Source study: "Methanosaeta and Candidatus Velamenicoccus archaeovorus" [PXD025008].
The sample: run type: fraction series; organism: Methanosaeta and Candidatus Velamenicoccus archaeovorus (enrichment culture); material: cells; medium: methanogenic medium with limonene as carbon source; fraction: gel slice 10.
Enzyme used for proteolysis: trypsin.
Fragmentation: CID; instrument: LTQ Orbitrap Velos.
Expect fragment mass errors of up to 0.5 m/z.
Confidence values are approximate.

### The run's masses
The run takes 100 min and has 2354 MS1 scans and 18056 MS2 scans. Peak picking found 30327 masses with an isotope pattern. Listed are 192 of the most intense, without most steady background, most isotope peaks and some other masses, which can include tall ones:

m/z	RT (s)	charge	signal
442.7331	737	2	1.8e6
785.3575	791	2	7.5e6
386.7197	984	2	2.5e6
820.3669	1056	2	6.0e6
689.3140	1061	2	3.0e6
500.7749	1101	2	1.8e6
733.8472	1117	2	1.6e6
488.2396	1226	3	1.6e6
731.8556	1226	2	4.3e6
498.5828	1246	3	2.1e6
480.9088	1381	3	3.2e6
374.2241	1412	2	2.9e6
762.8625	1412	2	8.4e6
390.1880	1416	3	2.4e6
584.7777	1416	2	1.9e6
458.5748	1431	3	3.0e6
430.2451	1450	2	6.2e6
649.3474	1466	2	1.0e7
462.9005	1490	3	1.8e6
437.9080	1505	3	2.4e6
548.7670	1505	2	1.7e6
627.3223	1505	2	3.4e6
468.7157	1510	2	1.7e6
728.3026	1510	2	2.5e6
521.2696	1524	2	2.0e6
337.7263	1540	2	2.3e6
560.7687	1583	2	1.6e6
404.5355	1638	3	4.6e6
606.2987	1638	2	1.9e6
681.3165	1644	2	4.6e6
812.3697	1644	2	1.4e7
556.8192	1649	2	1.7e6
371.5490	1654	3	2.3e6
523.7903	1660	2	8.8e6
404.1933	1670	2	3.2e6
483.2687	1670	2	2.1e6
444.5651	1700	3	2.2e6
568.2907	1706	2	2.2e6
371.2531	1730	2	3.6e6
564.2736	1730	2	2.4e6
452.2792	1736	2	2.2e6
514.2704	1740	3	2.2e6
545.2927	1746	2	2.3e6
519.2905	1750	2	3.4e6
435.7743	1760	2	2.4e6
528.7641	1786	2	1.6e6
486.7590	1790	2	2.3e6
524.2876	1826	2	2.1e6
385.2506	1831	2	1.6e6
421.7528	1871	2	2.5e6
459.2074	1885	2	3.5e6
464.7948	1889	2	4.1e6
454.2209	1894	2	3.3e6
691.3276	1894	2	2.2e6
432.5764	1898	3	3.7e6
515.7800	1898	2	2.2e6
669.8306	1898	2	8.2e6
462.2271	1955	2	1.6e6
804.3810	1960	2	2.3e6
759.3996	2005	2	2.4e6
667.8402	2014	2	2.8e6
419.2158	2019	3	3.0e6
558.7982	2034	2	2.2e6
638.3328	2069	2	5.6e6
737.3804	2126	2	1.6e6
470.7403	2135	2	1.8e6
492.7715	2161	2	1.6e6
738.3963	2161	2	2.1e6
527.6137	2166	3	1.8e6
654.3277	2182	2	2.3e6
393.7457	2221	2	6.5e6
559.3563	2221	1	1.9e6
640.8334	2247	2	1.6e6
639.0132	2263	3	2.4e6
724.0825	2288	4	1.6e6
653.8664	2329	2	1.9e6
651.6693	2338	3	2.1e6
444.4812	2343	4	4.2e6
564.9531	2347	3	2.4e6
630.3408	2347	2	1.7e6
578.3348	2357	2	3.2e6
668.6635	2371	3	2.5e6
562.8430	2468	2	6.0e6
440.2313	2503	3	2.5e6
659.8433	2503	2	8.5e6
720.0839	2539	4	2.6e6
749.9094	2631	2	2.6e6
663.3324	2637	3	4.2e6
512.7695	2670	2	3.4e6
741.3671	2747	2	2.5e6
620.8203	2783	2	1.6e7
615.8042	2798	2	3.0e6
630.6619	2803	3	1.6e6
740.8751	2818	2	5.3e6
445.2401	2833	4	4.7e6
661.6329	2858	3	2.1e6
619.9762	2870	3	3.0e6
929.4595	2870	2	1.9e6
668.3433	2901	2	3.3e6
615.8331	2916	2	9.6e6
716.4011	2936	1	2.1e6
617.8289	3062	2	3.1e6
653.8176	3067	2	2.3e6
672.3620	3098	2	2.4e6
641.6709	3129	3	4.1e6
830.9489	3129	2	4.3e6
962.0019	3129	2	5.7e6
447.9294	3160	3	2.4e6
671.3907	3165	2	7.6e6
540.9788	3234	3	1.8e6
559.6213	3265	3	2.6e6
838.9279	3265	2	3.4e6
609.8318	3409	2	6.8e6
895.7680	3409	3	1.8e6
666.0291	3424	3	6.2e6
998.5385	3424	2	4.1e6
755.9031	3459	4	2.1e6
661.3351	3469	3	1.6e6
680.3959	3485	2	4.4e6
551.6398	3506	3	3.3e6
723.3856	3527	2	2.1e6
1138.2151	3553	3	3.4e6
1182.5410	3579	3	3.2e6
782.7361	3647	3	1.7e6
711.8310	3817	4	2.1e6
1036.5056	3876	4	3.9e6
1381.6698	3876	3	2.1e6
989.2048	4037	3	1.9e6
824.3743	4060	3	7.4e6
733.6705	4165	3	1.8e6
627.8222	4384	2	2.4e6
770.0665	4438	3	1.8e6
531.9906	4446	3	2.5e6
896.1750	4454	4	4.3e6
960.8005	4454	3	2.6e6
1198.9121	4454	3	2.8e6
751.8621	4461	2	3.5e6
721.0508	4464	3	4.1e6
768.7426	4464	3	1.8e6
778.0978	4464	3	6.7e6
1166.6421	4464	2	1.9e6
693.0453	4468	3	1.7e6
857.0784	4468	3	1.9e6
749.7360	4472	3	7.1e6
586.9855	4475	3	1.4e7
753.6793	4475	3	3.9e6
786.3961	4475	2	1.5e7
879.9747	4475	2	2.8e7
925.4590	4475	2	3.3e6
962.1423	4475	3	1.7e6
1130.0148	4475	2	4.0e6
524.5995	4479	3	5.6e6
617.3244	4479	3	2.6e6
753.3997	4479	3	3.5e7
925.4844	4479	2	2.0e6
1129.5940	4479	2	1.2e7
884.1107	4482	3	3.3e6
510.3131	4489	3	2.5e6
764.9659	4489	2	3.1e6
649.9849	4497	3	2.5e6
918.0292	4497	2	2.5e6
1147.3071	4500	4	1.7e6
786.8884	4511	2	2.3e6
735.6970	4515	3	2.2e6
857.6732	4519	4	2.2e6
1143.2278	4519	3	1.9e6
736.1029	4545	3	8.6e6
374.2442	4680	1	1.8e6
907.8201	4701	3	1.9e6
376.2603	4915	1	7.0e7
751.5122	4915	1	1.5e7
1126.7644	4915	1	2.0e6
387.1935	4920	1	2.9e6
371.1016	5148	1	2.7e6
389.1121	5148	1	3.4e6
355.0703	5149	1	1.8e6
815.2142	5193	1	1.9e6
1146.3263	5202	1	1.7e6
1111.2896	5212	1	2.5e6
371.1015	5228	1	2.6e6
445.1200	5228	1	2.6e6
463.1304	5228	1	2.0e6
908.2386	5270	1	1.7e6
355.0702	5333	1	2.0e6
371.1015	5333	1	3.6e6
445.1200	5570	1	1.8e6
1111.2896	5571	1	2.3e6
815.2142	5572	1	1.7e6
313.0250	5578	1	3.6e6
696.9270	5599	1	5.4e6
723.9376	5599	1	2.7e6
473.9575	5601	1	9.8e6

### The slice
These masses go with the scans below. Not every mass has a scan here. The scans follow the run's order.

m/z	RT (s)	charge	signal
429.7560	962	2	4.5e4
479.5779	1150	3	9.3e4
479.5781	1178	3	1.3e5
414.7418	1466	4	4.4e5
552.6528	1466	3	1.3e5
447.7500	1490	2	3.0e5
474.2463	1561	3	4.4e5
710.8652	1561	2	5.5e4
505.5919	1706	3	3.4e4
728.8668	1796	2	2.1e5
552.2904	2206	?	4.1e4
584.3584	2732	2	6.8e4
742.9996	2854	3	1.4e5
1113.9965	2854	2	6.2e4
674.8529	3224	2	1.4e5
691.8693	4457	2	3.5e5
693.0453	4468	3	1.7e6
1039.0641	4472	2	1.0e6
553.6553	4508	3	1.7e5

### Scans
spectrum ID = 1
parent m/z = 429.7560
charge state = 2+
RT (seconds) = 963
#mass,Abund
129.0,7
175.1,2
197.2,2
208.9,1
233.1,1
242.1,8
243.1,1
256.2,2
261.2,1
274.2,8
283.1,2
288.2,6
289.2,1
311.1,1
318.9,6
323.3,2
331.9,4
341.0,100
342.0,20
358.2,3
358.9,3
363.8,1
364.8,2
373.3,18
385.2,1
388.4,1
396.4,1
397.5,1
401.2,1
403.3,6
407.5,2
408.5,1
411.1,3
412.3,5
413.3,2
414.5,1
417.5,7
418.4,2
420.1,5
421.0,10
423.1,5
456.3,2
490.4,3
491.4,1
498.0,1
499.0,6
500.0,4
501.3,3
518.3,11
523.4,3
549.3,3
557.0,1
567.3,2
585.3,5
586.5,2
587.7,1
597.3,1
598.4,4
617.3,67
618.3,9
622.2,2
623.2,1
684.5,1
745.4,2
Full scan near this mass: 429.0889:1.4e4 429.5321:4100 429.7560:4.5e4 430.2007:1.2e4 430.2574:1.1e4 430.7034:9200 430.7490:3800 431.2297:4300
Best hit: IKVDEVR
ID confidence: 99%
Matched peaks: 617.3 [y5], 373.3 [y6(2+)], 518.3 [y4], 421.0 [precursor-H2O(2+)], 618.3 [y5 13C], 274.2 [y2], 242.1 [b2], 403.3 [y3], 585.3 [b5], 501.3 [y4-NH3], 567.3 [b5-H2O], 456.3 [b4], 256.2 [y2-H2O]

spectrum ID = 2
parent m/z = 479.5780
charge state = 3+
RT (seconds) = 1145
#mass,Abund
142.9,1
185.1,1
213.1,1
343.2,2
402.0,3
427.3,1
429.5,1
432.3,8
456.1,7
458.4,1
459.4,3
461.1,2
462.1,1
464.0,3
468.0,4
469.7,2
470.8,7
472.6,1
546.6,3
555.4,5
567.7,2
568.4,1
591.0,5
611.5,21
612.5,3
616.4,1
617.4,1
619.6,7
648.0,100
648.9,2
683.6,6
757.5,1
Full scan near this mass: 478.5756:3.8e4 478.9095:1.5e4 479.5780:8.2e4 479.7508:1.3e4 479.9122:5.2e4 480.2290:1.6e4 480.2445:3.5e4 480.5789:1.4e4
Best hit: AAGGAQKPLM[+15.9949]DYAK
ID confidence: 99%
Matched peaks: 648.0 [y12(2+)], 432.3 [y12(3+)], 619.6 [y11(2+)], 456.1 [b6], 683.6 [y13(2+)], 555.4 [y9(2+)], 591.0 [y10(2+)]

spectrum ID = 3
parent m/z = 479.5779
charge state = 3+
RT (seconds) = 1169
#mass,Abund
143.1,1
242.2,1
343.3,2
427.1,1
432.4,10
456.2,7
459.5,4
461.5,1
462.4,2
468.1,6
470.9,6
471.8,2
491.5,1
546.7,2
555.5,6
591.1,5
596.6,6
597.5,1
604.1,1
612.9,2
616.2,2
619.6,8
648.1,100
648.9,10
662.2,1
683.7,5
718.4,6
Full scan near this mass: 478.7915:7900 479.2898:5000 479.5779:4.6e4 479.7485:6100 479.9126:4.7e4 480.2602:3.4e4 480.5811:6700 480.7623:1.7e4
The same precursor as scan 2 and at about the same time. Shared peaks include that scan's b6, y9(2+), y10(2+), y11(2+), y12(2+), y12(3+) and y13(2+).
Best hit: AAGGAQKPLM[+15.9949]DYAK
ID confidence: 99%
Matched peaks: 648.1 [y12(2+)], 432.4 [y12(3+)], 619.6 [y11(2+)], 456.2 [b6], 555.5 [y9(2+)], 683.7 [y13(2+)], 591.1 [y10(2+)]

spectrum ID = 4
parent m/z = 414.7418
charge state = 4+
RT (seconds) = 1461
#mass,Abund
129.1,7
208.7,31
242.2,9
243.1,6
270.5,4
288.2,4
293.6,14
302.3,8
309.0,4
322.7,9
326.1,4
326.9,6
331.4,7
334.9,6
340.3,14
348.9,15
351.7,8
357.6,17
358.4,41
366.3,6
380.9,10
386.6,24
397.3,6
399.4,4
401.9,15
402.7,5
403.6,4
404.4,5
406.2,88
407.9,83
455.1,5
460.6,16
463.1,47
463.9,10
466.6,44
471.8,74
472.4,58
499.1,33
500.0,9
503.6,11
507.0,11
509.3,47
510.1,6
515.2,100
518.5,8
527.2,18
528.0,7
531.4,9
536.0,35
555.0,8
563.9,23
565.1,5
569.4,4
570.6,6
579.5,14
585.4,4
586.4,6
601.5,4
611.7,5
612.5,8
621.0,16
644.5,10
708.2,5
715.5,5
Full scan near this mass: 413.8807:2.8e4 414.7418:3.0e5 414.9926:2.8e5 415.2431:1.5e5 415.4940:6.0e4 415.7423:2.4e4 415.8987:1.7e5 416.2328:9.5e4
Best hit: LKQESQQVALDLRK
ID confidence: 99%
Matched peaks: 515.2 [y13(3+)], 407.9 [y7(2+)], 536.0 [y9(2+)], 499.1 [b4], 208.7 [y3(2+)], 357.6 [b6(2+) or y9(3+)], 621.0 [b11(2+)], 579.5 [y10(2+)], 507.0 [b9(2+)], 644.5 [y5], 531.4 [y4], 242.2 [b2], 322.7 [y5(2+)], 500.0 [b4 13C], 129.1 [y1-H2O], 586.4 [b5], 715.5 [y6], 708.2 [y12(2+)], 569.4 [b5-NH3]

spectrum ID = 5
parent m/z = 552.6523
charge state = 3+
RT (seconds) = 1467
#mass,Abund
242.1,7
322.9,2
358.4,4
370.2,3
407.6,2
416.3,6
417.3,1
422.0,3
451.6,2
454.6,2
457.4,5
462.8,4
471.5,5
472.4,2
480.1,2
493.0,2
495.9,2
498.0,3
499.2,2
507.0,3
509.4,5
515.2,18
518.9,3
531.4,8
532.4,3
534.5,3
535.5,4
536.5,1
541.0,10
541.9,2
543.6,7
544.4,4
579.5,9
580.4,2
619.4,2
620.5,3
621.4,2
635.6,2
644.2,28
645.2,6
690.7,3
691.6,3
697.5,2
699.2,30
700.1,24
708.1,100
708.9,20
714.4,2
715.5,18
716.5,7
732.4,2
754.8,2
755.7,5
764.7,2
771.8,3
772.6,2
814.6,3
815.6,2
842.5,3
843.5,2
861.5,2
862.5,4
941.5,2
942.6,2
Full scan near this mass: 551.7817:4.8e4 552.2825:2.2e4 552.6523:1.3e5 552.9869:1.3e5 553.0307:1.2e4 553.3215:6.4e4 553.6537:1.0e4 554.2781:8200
Same neutral mass as scan 4, in a different charge state and at about the same time. Shared peaks include that scan's b2, b9(2+), y4, y6, y10(2+), y12(2+) and y13(3+).
Best hit: LKQESQQVALDLRK
ID confidence: 99%
Matched peaks: 708.1 [y12(2+)], 699.2 [y12-H2O(2+) or y12-NH3(2+)], 644.2 [y11(2+) or y5], 715.5 [y6], 515.2 [y13(3+)], 579.5 [y10(2+)], 531.4 [y4], 716.5 [y6 13C], 242.1 [b2], 416.3 [y3], 814.6 [y7], 842.5 [b7], 507.0 [b9(2+)], 532.4 [y4 13C], 370.2 [b3], 941.5 [b8], 843.5 [b7 13C], 815.6 [y7 13C], 417.3 [y3 13C]

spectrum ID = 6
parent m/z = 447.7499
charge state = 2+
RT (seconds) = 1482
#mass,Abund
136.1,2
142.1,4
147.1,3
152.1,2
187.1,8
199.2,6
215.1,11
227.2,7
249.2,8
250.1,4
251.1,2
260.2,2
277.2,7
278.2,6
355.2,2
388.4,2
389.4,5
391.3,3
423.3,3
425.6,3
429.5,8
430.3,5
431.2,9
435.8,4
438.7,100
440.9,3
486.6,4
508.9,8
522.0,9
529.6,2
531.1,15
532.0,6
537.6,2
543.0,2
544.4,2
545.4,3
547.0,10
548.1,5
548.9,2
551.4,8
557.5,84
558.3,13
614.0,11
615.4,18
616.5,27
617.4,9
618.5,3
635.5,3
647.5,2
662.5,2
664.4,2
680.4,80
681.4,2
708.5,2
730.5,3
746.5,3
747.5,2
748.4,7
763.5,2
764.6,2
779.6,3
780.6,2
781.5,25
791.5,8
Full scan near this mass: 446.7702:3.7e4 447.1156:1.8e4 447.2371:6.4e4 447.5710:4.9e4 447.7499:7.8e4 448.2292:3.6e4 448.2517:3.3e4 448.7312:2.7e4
Best hit: LTEQYLK
ID confidence: 95%
Matched peaks: 438.7 [precursor-H2O(2+)], 680.4 [y5], 781.5 [y6], 215.1 [b2], 187.1 [a2], 551.4 [y4], 748.4 [b6], 423.3 [y3], 635.5 [b5], 147.1 [y1], 391.3 [y6(2+)], 730.5 [b6-H2O], 763.5 [y6-H2O], 681.4 [y5 13C], 662.5 [y5-H2O], 136.1 [immonium Y]

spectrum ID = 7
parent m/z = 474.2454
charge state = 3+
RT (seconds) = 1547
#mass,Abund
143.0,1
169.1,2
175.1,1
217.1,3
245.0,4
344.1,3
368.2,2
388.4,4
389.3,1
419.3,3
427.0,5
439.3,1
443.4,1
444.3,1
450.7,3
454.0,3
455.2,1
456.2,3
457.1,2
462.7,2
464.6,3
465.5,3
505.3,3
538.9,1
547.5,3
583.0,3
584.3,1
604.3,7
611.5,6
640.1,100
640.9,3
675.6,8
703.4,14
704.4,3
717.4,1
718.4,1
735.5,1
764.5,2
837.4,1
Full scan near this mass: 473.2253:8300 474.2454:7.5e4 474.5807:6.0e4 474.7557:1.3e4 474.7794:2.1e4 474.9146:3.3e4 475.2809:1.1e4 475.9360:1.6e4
Against scan 3, this peptide measures about 16.00 Da lighter. Shared peaks include scan 3's b6. Shifted by that mass, divided by the ion's charge: that scan's y9(2+) to 547.5, y10(2+) to 583.0, y11(2+) to 611.5, y12(2+) to 640.1, y13(2+) to 675.6.
Best hit: AAGGAQKPLMDYAK
ID confidence: 99%
Matched peaks: 640.1 [y12(2+)], 675.6 [y13(2+)], 611.5 [y11(2+)], 583.0 [y10(2+)], 419.3 [y7(2+)], 547.5 [y9(2+)], 456.2 [b6], 837.4 [y7], 584.3 [b7]

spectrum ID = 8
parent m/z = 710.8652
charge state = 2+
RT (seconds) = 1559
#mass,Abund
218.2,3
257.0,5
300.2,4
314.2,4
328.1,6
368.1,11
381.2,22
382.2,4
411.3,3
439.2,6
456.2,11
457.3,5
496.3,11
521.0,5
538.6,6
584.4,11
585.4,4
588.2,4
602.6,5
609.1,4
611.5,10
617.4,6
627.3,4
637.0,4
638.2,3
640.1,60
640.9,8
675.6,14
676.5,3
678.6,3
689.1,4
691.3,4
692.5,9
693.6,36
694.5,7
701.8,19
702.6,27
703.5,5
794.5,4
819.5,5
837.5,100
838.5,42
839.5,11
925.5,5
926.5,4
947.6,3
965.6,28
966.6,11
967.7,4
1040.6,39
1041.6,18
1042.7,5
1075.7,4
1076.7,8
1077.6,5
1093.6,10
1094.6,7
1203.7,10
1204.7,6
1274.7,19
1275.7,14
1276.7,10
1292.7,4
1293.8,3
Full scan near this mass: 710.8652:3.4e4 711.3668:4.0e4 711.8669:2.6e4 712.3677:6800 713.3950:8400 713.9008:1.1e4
Same neutral mass as scan 7, in a different charge state and at about the same time. Recurring here: scan 7's b6, b7, y7, y11(2+), y12(2+) and y13(2+).
Best hit: AAGGAQKPLMDYAK
ID confidence: 99%
Matched peaks: 837.5 [y7], 640.1 [y12(2+)], 838.5 [y7 13C], 1040.6 [b11], 965.6 [y8], 381.2 [y3], 1274.7 [b13], 701.8 [precursor-H2O(2+)], 1041.6 [b11 13C], 675.6 [y13(2+)], 1275.7 [b13 13C], 966.6 [y8 13C], 584.4 [b7], 456.2 [b6], 496.3 [y4], 611.5 [y11(2+)], 1093.6 [y9], 1203.7 [b12 or y11-H2O], 1076.7 [y9-NH3], 1094.6 [y9 13C], 328.1 [b5], 439.2 [b6-NH3], 925.5 [b10], 257.0 [b4], 1077.6 [y9-NH3 13C], 819.5 [y7-H2O], 627.3 [y5], 794.5 [b9], 382.2 [y3 13C], 300.2 [a5], 926.5 [b10 13C], 585.4 [b7 13C], 1075.7 [y9-H2O], 218.2 [y2], 947.6 [y8-H2O]

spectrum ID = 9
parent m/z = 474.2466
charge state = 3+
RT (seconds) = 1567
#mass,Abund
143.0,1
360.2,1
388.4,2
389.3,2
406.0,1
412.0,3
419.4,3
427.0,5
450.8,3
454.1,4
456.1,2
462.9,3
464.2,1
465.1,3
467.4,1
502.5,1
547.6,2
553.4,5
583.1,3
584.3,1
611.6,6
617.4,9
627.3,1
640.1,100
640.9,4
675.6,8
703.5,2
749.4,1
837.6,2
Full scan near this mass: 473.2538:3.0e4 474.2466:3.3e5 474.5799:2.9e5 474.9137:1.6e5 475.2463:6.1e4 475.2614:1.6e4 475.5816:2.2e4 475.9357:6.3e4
Same neutral mass as scan 8, at another charge and at about the same time. Recurring here: that scan's b6, b7, y11(2+), y12(2+) and y13(2+).
Best hit: AAGGAQKPLMDYAK
ID confidence: 99%
Matched peaks: 640.1 [y12(2+)], 675.6 [y13(2+)], 611.6 [y11(2+)], 427.0 [y12(3+)], 419.4 [y7(2+)], 583.1 [y10(2+)], 450.8 [y13(3+)], 547.6 [y9(2+)], 456.1 [b6], 584.3 [b7]

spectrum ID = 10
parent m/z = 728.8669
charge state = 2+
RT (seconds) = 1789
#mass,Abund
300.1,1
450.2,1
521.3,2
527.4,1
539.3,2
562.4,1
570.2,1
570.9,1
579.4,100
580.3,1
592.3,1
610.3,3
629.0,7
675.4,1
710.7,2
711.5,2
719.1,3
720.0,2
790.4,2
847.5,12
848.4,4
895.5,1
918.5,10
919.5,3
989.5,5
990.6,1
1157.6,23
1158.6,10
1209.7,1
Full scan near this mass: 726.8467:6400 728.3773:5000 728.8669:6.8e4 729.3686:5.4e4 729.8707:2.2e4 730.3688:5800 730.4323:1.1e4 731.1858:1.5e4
Best hit: EAVPAAAGDINAETK
ID confidence: 99%
Matched peaks: 579.4 [y12(2+)], 1157.6 [y12], 847.5 [y8], 1158.6 [y12 13C], 918.5 [y9], 629.0 [y13(2+)], 989.5 [y10], 848.4 [y8 13C], 610.3 [b7], 919.5 [y9 13C], 539.3 [b6], 521.3 [b6-H2O], 592.3 [b7-H2O], 562.4 [y5], 990.6 [y10 13C], 675.4 [y6], 895.5 [b10], 1209.7 [b13]

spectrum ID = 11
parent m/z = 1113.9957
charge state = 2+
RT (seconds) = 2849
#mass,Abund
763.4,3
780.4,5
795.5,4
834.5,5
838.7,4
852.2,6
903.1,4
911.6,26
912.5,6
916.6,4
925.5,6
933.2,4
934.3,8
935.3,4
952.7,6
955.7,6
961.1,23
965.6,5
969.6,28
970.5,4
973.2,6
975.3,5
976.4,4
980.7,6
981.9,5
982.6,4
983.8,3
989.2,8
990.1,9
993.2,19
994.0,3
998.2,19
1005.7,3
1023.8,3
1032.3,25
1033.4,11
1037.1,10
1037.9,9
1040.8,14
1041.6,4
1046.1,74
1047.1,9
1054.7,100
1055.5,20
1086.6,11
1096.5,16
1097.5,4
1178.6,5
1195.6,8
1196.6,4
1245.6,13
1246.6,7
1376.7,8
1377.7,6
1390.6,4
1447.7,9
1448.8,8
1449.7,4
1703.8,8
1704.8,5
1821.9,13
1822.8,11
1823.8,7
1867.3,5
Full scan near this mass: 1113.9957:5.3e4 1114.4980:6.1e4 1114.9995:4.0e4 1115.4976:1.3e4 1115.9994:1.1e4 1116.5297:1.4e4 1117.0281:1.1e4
Best hit: GANYPNYAMNVGHQGEYAGIT
ID confidence: 99%
Matched peaks: 1054.7 [b20(2+)], 969.6 [b18(2+)], 911.6 [y17(2+)], 993.2 [y18(2+)], 998.2 [b19(2+)], 1096.5 [b10], 1821.9 [y17], 1245.6 [y12], 1822.8 [y17 13C], 1447.7 [y14], 1376.7 [y13], 1195.6 [b11], 1703.8 [b16], 1448.8 [y14 13C], 1246.6 [y12 13C], 1377.7 [y13 13C], 1178.6 [b11-NH3], 1704.8 [b16 13C], 780.4 [b7], 834.5 [b8-NH3], 1196.6 [b11 13C], 1097.5 [b10 13C], 763.4 [b7-NH3]

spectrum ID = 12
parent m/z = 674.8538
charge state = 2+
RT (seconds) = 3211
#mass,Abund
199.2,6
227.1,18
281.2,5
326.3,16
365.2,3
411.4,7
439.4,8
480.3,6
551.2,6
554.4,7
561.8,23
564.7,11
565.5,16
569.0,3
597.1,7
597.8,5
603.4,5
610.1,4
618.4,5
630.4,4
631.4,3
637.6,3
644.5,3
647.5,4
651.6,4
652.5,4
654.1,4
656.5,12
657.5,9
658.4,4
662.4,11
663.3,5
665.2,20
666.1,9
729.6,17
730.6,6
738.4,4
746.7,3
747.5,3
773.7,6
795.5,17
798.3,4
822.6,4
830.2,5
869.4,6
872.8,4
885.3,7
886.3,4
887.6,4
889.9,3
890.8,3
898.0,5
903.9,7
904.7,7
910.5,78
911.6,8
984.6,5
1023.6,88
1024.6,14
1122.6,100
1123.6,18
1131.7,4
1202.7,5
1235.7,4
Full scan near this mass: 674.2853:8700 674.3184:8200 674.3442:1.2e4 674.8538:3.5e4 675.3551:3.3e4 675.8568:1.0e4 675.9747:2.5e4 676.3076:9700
Best hit: ILVIDDEADFAK
ID confidence: 99%
Matched peaks: 1122.6 [y10], 1023.6 [y9], 910.5 [y8], 561.8 [y10(2+)], 227.1 [b2], 1123.6 [y10 13C], 795.5 [y7], 326.3 [b3], 1024.6 [y9 13C], 662.4 [y6-H2O], 911.6 [y8 13C], 439.4 [b4], 411.4 [a4], 554.4 [b5], 199.2 [a2], 551.2 [y5], 480.3 [y4], 869.4 [b8], 618.4 [y11(2+)], 984.6 [b9], 1202.7 [b11], 1131.7 [b10], 1235.7 [y11], 365.2 [y3]

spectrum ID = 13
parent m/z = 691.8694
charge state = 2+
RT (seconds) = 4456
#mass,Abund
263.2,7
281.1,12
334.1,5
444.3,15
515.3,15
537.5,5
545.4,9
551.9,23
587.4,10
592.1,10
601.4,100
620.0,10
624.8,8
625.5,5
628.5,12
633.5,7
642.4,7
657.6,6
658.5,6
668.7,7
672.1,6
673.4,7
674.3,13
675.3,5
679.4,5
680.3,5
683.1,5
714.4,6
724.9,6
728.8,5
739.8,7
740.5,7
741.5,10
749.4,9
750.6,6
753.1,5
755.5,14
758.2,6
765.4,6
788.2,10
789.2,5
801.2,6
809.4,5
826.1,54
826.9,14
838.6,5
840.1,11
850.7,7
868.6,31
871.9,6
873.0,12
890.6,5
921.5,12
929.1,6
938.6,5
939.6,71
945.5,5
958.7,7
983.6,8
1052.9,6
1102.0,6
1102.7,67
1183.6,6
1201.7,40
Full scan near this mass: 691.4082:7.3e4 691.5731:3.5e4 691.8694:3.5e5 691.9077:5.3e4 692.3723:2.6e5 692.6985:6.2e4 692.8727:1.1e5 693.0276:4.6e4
Best hit: AQSLGGQLLAYVY
ID confidence: 99%
Matched peaks: 939.6 [b10], 1102.7 [b11], 1201.7 [b12], 868.6 [b9], 515.3 [y4], 444.3 [y3], 755.5 [b8], 921.5 [b10-H2O], 628.5 [y5], 281.1 [y2], 741.5 [y6], 983.6 [y9], 642.4 [b7], 850.7 [b9-H2O], 263.2 [y2-H2O], 683.1 [precursor-H2O(2+)]

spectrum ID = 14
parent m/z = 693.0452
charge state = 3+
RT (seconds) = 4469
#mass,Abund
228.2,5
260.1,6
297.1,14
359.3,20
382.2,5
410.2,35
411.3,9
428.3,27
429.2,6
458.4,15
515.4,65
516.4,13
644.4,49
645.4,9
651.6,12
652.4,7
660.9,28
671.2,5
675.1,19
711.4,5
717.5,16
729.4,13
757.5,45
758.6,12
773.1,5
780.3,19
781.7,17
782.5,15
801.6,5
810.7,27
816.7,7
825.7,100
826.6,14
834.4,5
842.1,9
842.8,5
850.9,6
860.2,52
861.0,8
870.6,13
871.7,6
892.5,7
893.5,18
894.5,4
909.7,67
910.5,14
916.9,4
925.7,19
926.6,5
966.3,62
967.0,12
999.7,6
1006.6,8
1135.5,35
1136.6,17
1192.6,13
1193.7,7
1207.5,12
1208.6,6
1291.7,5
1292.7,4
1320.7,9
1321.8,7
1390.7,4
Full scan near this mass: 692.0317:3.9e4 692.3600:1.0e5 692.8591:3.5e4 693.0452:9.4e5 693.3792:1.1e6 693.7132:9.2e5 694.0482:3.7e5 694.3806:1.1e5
Best hit: VQSIPGFYGEELIEGVVIK
ID confidence: 99%
Matched peaks: 825.7 [y15(2+)], 909.7 [b17(2+)], 515.4 [y5], 966.3 [b18(2+)], 860.2 [b16(2+)], 644.4 [y6], 757.5 [y7], 410.2 [b4-H2O], 660.9 [b12(2+)], 428.3 [b4], 810.7 [b15(2+)], 359.3 [y3], 925.7 [y17(2+)], 675.1 [y12(2+)], 717.5 [b13(2+)], 458.4 [y4], 297.1 [b3-H2O], 870.6 [y8], 516.4 [y5 13C], 729.4 [b7], 1207.5 [b11], 758.6 [y7 13C], 645.4 [y6 13C], 1320.7 [b12], 1321.8 [b12 13C], 892.5 [b8], 850.9 [b16-H2O(2+)], 999.7 [y9], 260.1 [y2], 871.7 [y8 13C], 429.2 [b4 13C], 1208.6 [b11 13C], 801.6 [b15-H2O(2+)], 773.1 [b14-H2O(2+)], 228.2 [b2], 711.4 [b7-H2O]

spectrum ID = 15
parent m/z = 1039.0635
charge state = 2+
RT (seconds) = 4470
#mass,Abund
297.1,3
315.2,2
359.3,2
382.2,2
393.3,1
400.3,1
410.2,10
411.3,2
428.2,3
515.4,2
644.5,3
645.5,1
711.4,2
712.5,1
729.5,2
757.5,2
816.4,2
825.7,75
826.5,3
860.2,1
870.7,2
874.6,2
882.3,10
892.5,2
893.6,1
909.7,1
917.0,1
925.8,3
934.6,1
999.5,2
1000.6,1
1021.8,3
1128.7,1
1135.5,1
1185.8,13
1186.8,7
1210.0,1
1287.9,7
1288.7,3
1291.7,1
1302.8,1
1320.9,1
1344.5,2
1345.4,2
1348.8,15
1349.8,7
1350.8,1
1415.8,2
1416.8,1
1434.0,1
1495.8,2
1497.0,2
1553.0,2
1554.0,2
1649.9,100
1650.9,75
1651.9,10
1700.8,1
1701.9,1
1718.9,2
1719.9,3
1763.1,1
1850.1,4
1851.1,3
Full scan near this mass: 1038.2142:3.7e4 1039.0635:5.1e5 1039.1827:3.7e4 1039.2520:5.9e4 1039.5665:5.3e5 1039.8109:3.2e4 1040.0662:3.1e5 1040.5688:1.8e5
The same neutral mass as scan 14, in a different charge state and at about the same time. Shared peaks include scan 14's b7, b8, y3, y5, y6, y7, y15(2+) and y17(2+).
Best hit: VQSIPGFYGEELIEGVVIK
ID confidence: 99%
Matched peaks: 1649.9 [y15], 825.7 [y15(2+)], 1650.9 [y15 13C], 1348.8 [y12], 1185.8 [y11], 410.2 [b4-H2O], 882.3 [y16(2+)], 1349.8 [y12 13C], 1186.8 [y11 13C], 1850.1 [y17], 925.8 [y17(2+)], 428.2 [b4], 1851.1 [y17 13C], 644.5 [y6], 297.1 [b3-H2O], 1495.8 [y13], 874.6 [b8-H2O], 757.5 [y7], 892.5 [b8], 711.4 [b7-H2O], 515.4 [y5], 1553.0 [y14], 1554.0 [y14 13C], 1415.8 [b13-H2O], 729.5 [b7], 1497.0 [y13 13C], 315.2 [b3], 1718.9 [b16], 359.3 [y3], 893.6 [b8 13C], 645.5 [y6 13C]

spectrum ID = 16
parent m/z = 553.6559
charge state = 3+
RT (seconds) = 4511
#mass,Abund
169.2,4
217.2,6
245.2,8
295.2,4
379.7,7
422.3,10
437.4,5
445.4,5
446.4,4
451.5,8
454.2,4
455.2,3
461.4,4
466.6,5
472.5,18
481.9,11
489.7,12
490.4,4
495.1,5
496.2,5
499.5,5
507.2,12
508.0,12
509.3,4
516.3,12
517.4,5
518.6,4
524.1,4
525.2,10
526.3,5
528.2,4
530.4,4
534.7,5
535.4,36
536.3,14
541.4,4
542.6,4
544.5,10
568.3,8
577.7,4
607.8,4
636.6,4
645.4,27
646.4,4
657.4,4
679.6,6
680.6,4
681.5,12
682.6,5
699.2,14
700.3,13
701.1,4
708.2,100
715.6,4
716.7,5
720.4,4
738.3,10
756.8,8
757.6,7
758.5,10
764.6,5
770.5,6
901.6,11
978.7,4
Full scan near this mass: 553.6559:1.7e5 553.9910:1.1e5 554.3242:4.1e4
Best hit: LMPIIIGYLEANAIK
ID confidence: 99%
Matched peaks: 708.2 [y13(2+)], 645.4 [y6], 699.2 [y13-H2O(2+)], 681.5 [b6], 489.7 [y9(2+)], 516.3 [y5], 508.0 [b9(2+)], 901.6 [b8], 758.5 [y7], 738.3 [b7], 756.8 [b14(2+)], 245.2 [b2], 568.3 [b5], 217.2 [a2], 517.4 [y5 13C], 682.6 [b6 13C], 445.4 [y4], 437.4 [b4-H2O], 646.4 [y6 13C], 461.4 [y8(2+)], 978.7 [y9]

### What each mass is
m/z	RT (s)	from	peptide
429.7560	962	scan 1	IKVDEVR
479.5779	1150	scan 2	AAGGAQKPLM[+15.9949]DYAK
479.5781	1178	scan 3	AAGGAQKPLM[+15.9949]DYAK
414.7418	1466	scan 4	LKQESQQVALDLRK
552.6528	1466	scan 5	LKQESQQVALDLRK
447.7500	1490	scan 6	LTEQYLK
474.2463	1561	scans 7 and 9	AAGGAQKPLMDYAK
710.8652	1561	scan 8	AAGGAQKPLMDYAK
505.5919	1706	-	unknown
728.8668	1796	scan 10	EAVPAAAGDINAETK
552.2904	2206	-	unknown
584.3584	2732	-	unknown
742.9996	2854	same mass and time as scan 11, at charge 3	GANYPNYAMNVGHQGEYAGIT
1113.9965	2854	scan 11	GANYPNYAMNVGHQGEYAGIT
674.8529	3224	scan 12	ILVIDDEADFAK
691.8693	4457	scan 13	AQSLGGQLLAYVY
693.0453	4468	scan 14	VQSIPGFYGEELIEGVVIK
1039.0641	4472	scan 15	VQSIPGFYGEELIEGVVIK
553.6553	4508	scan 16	LMPIIIGYLEANAIK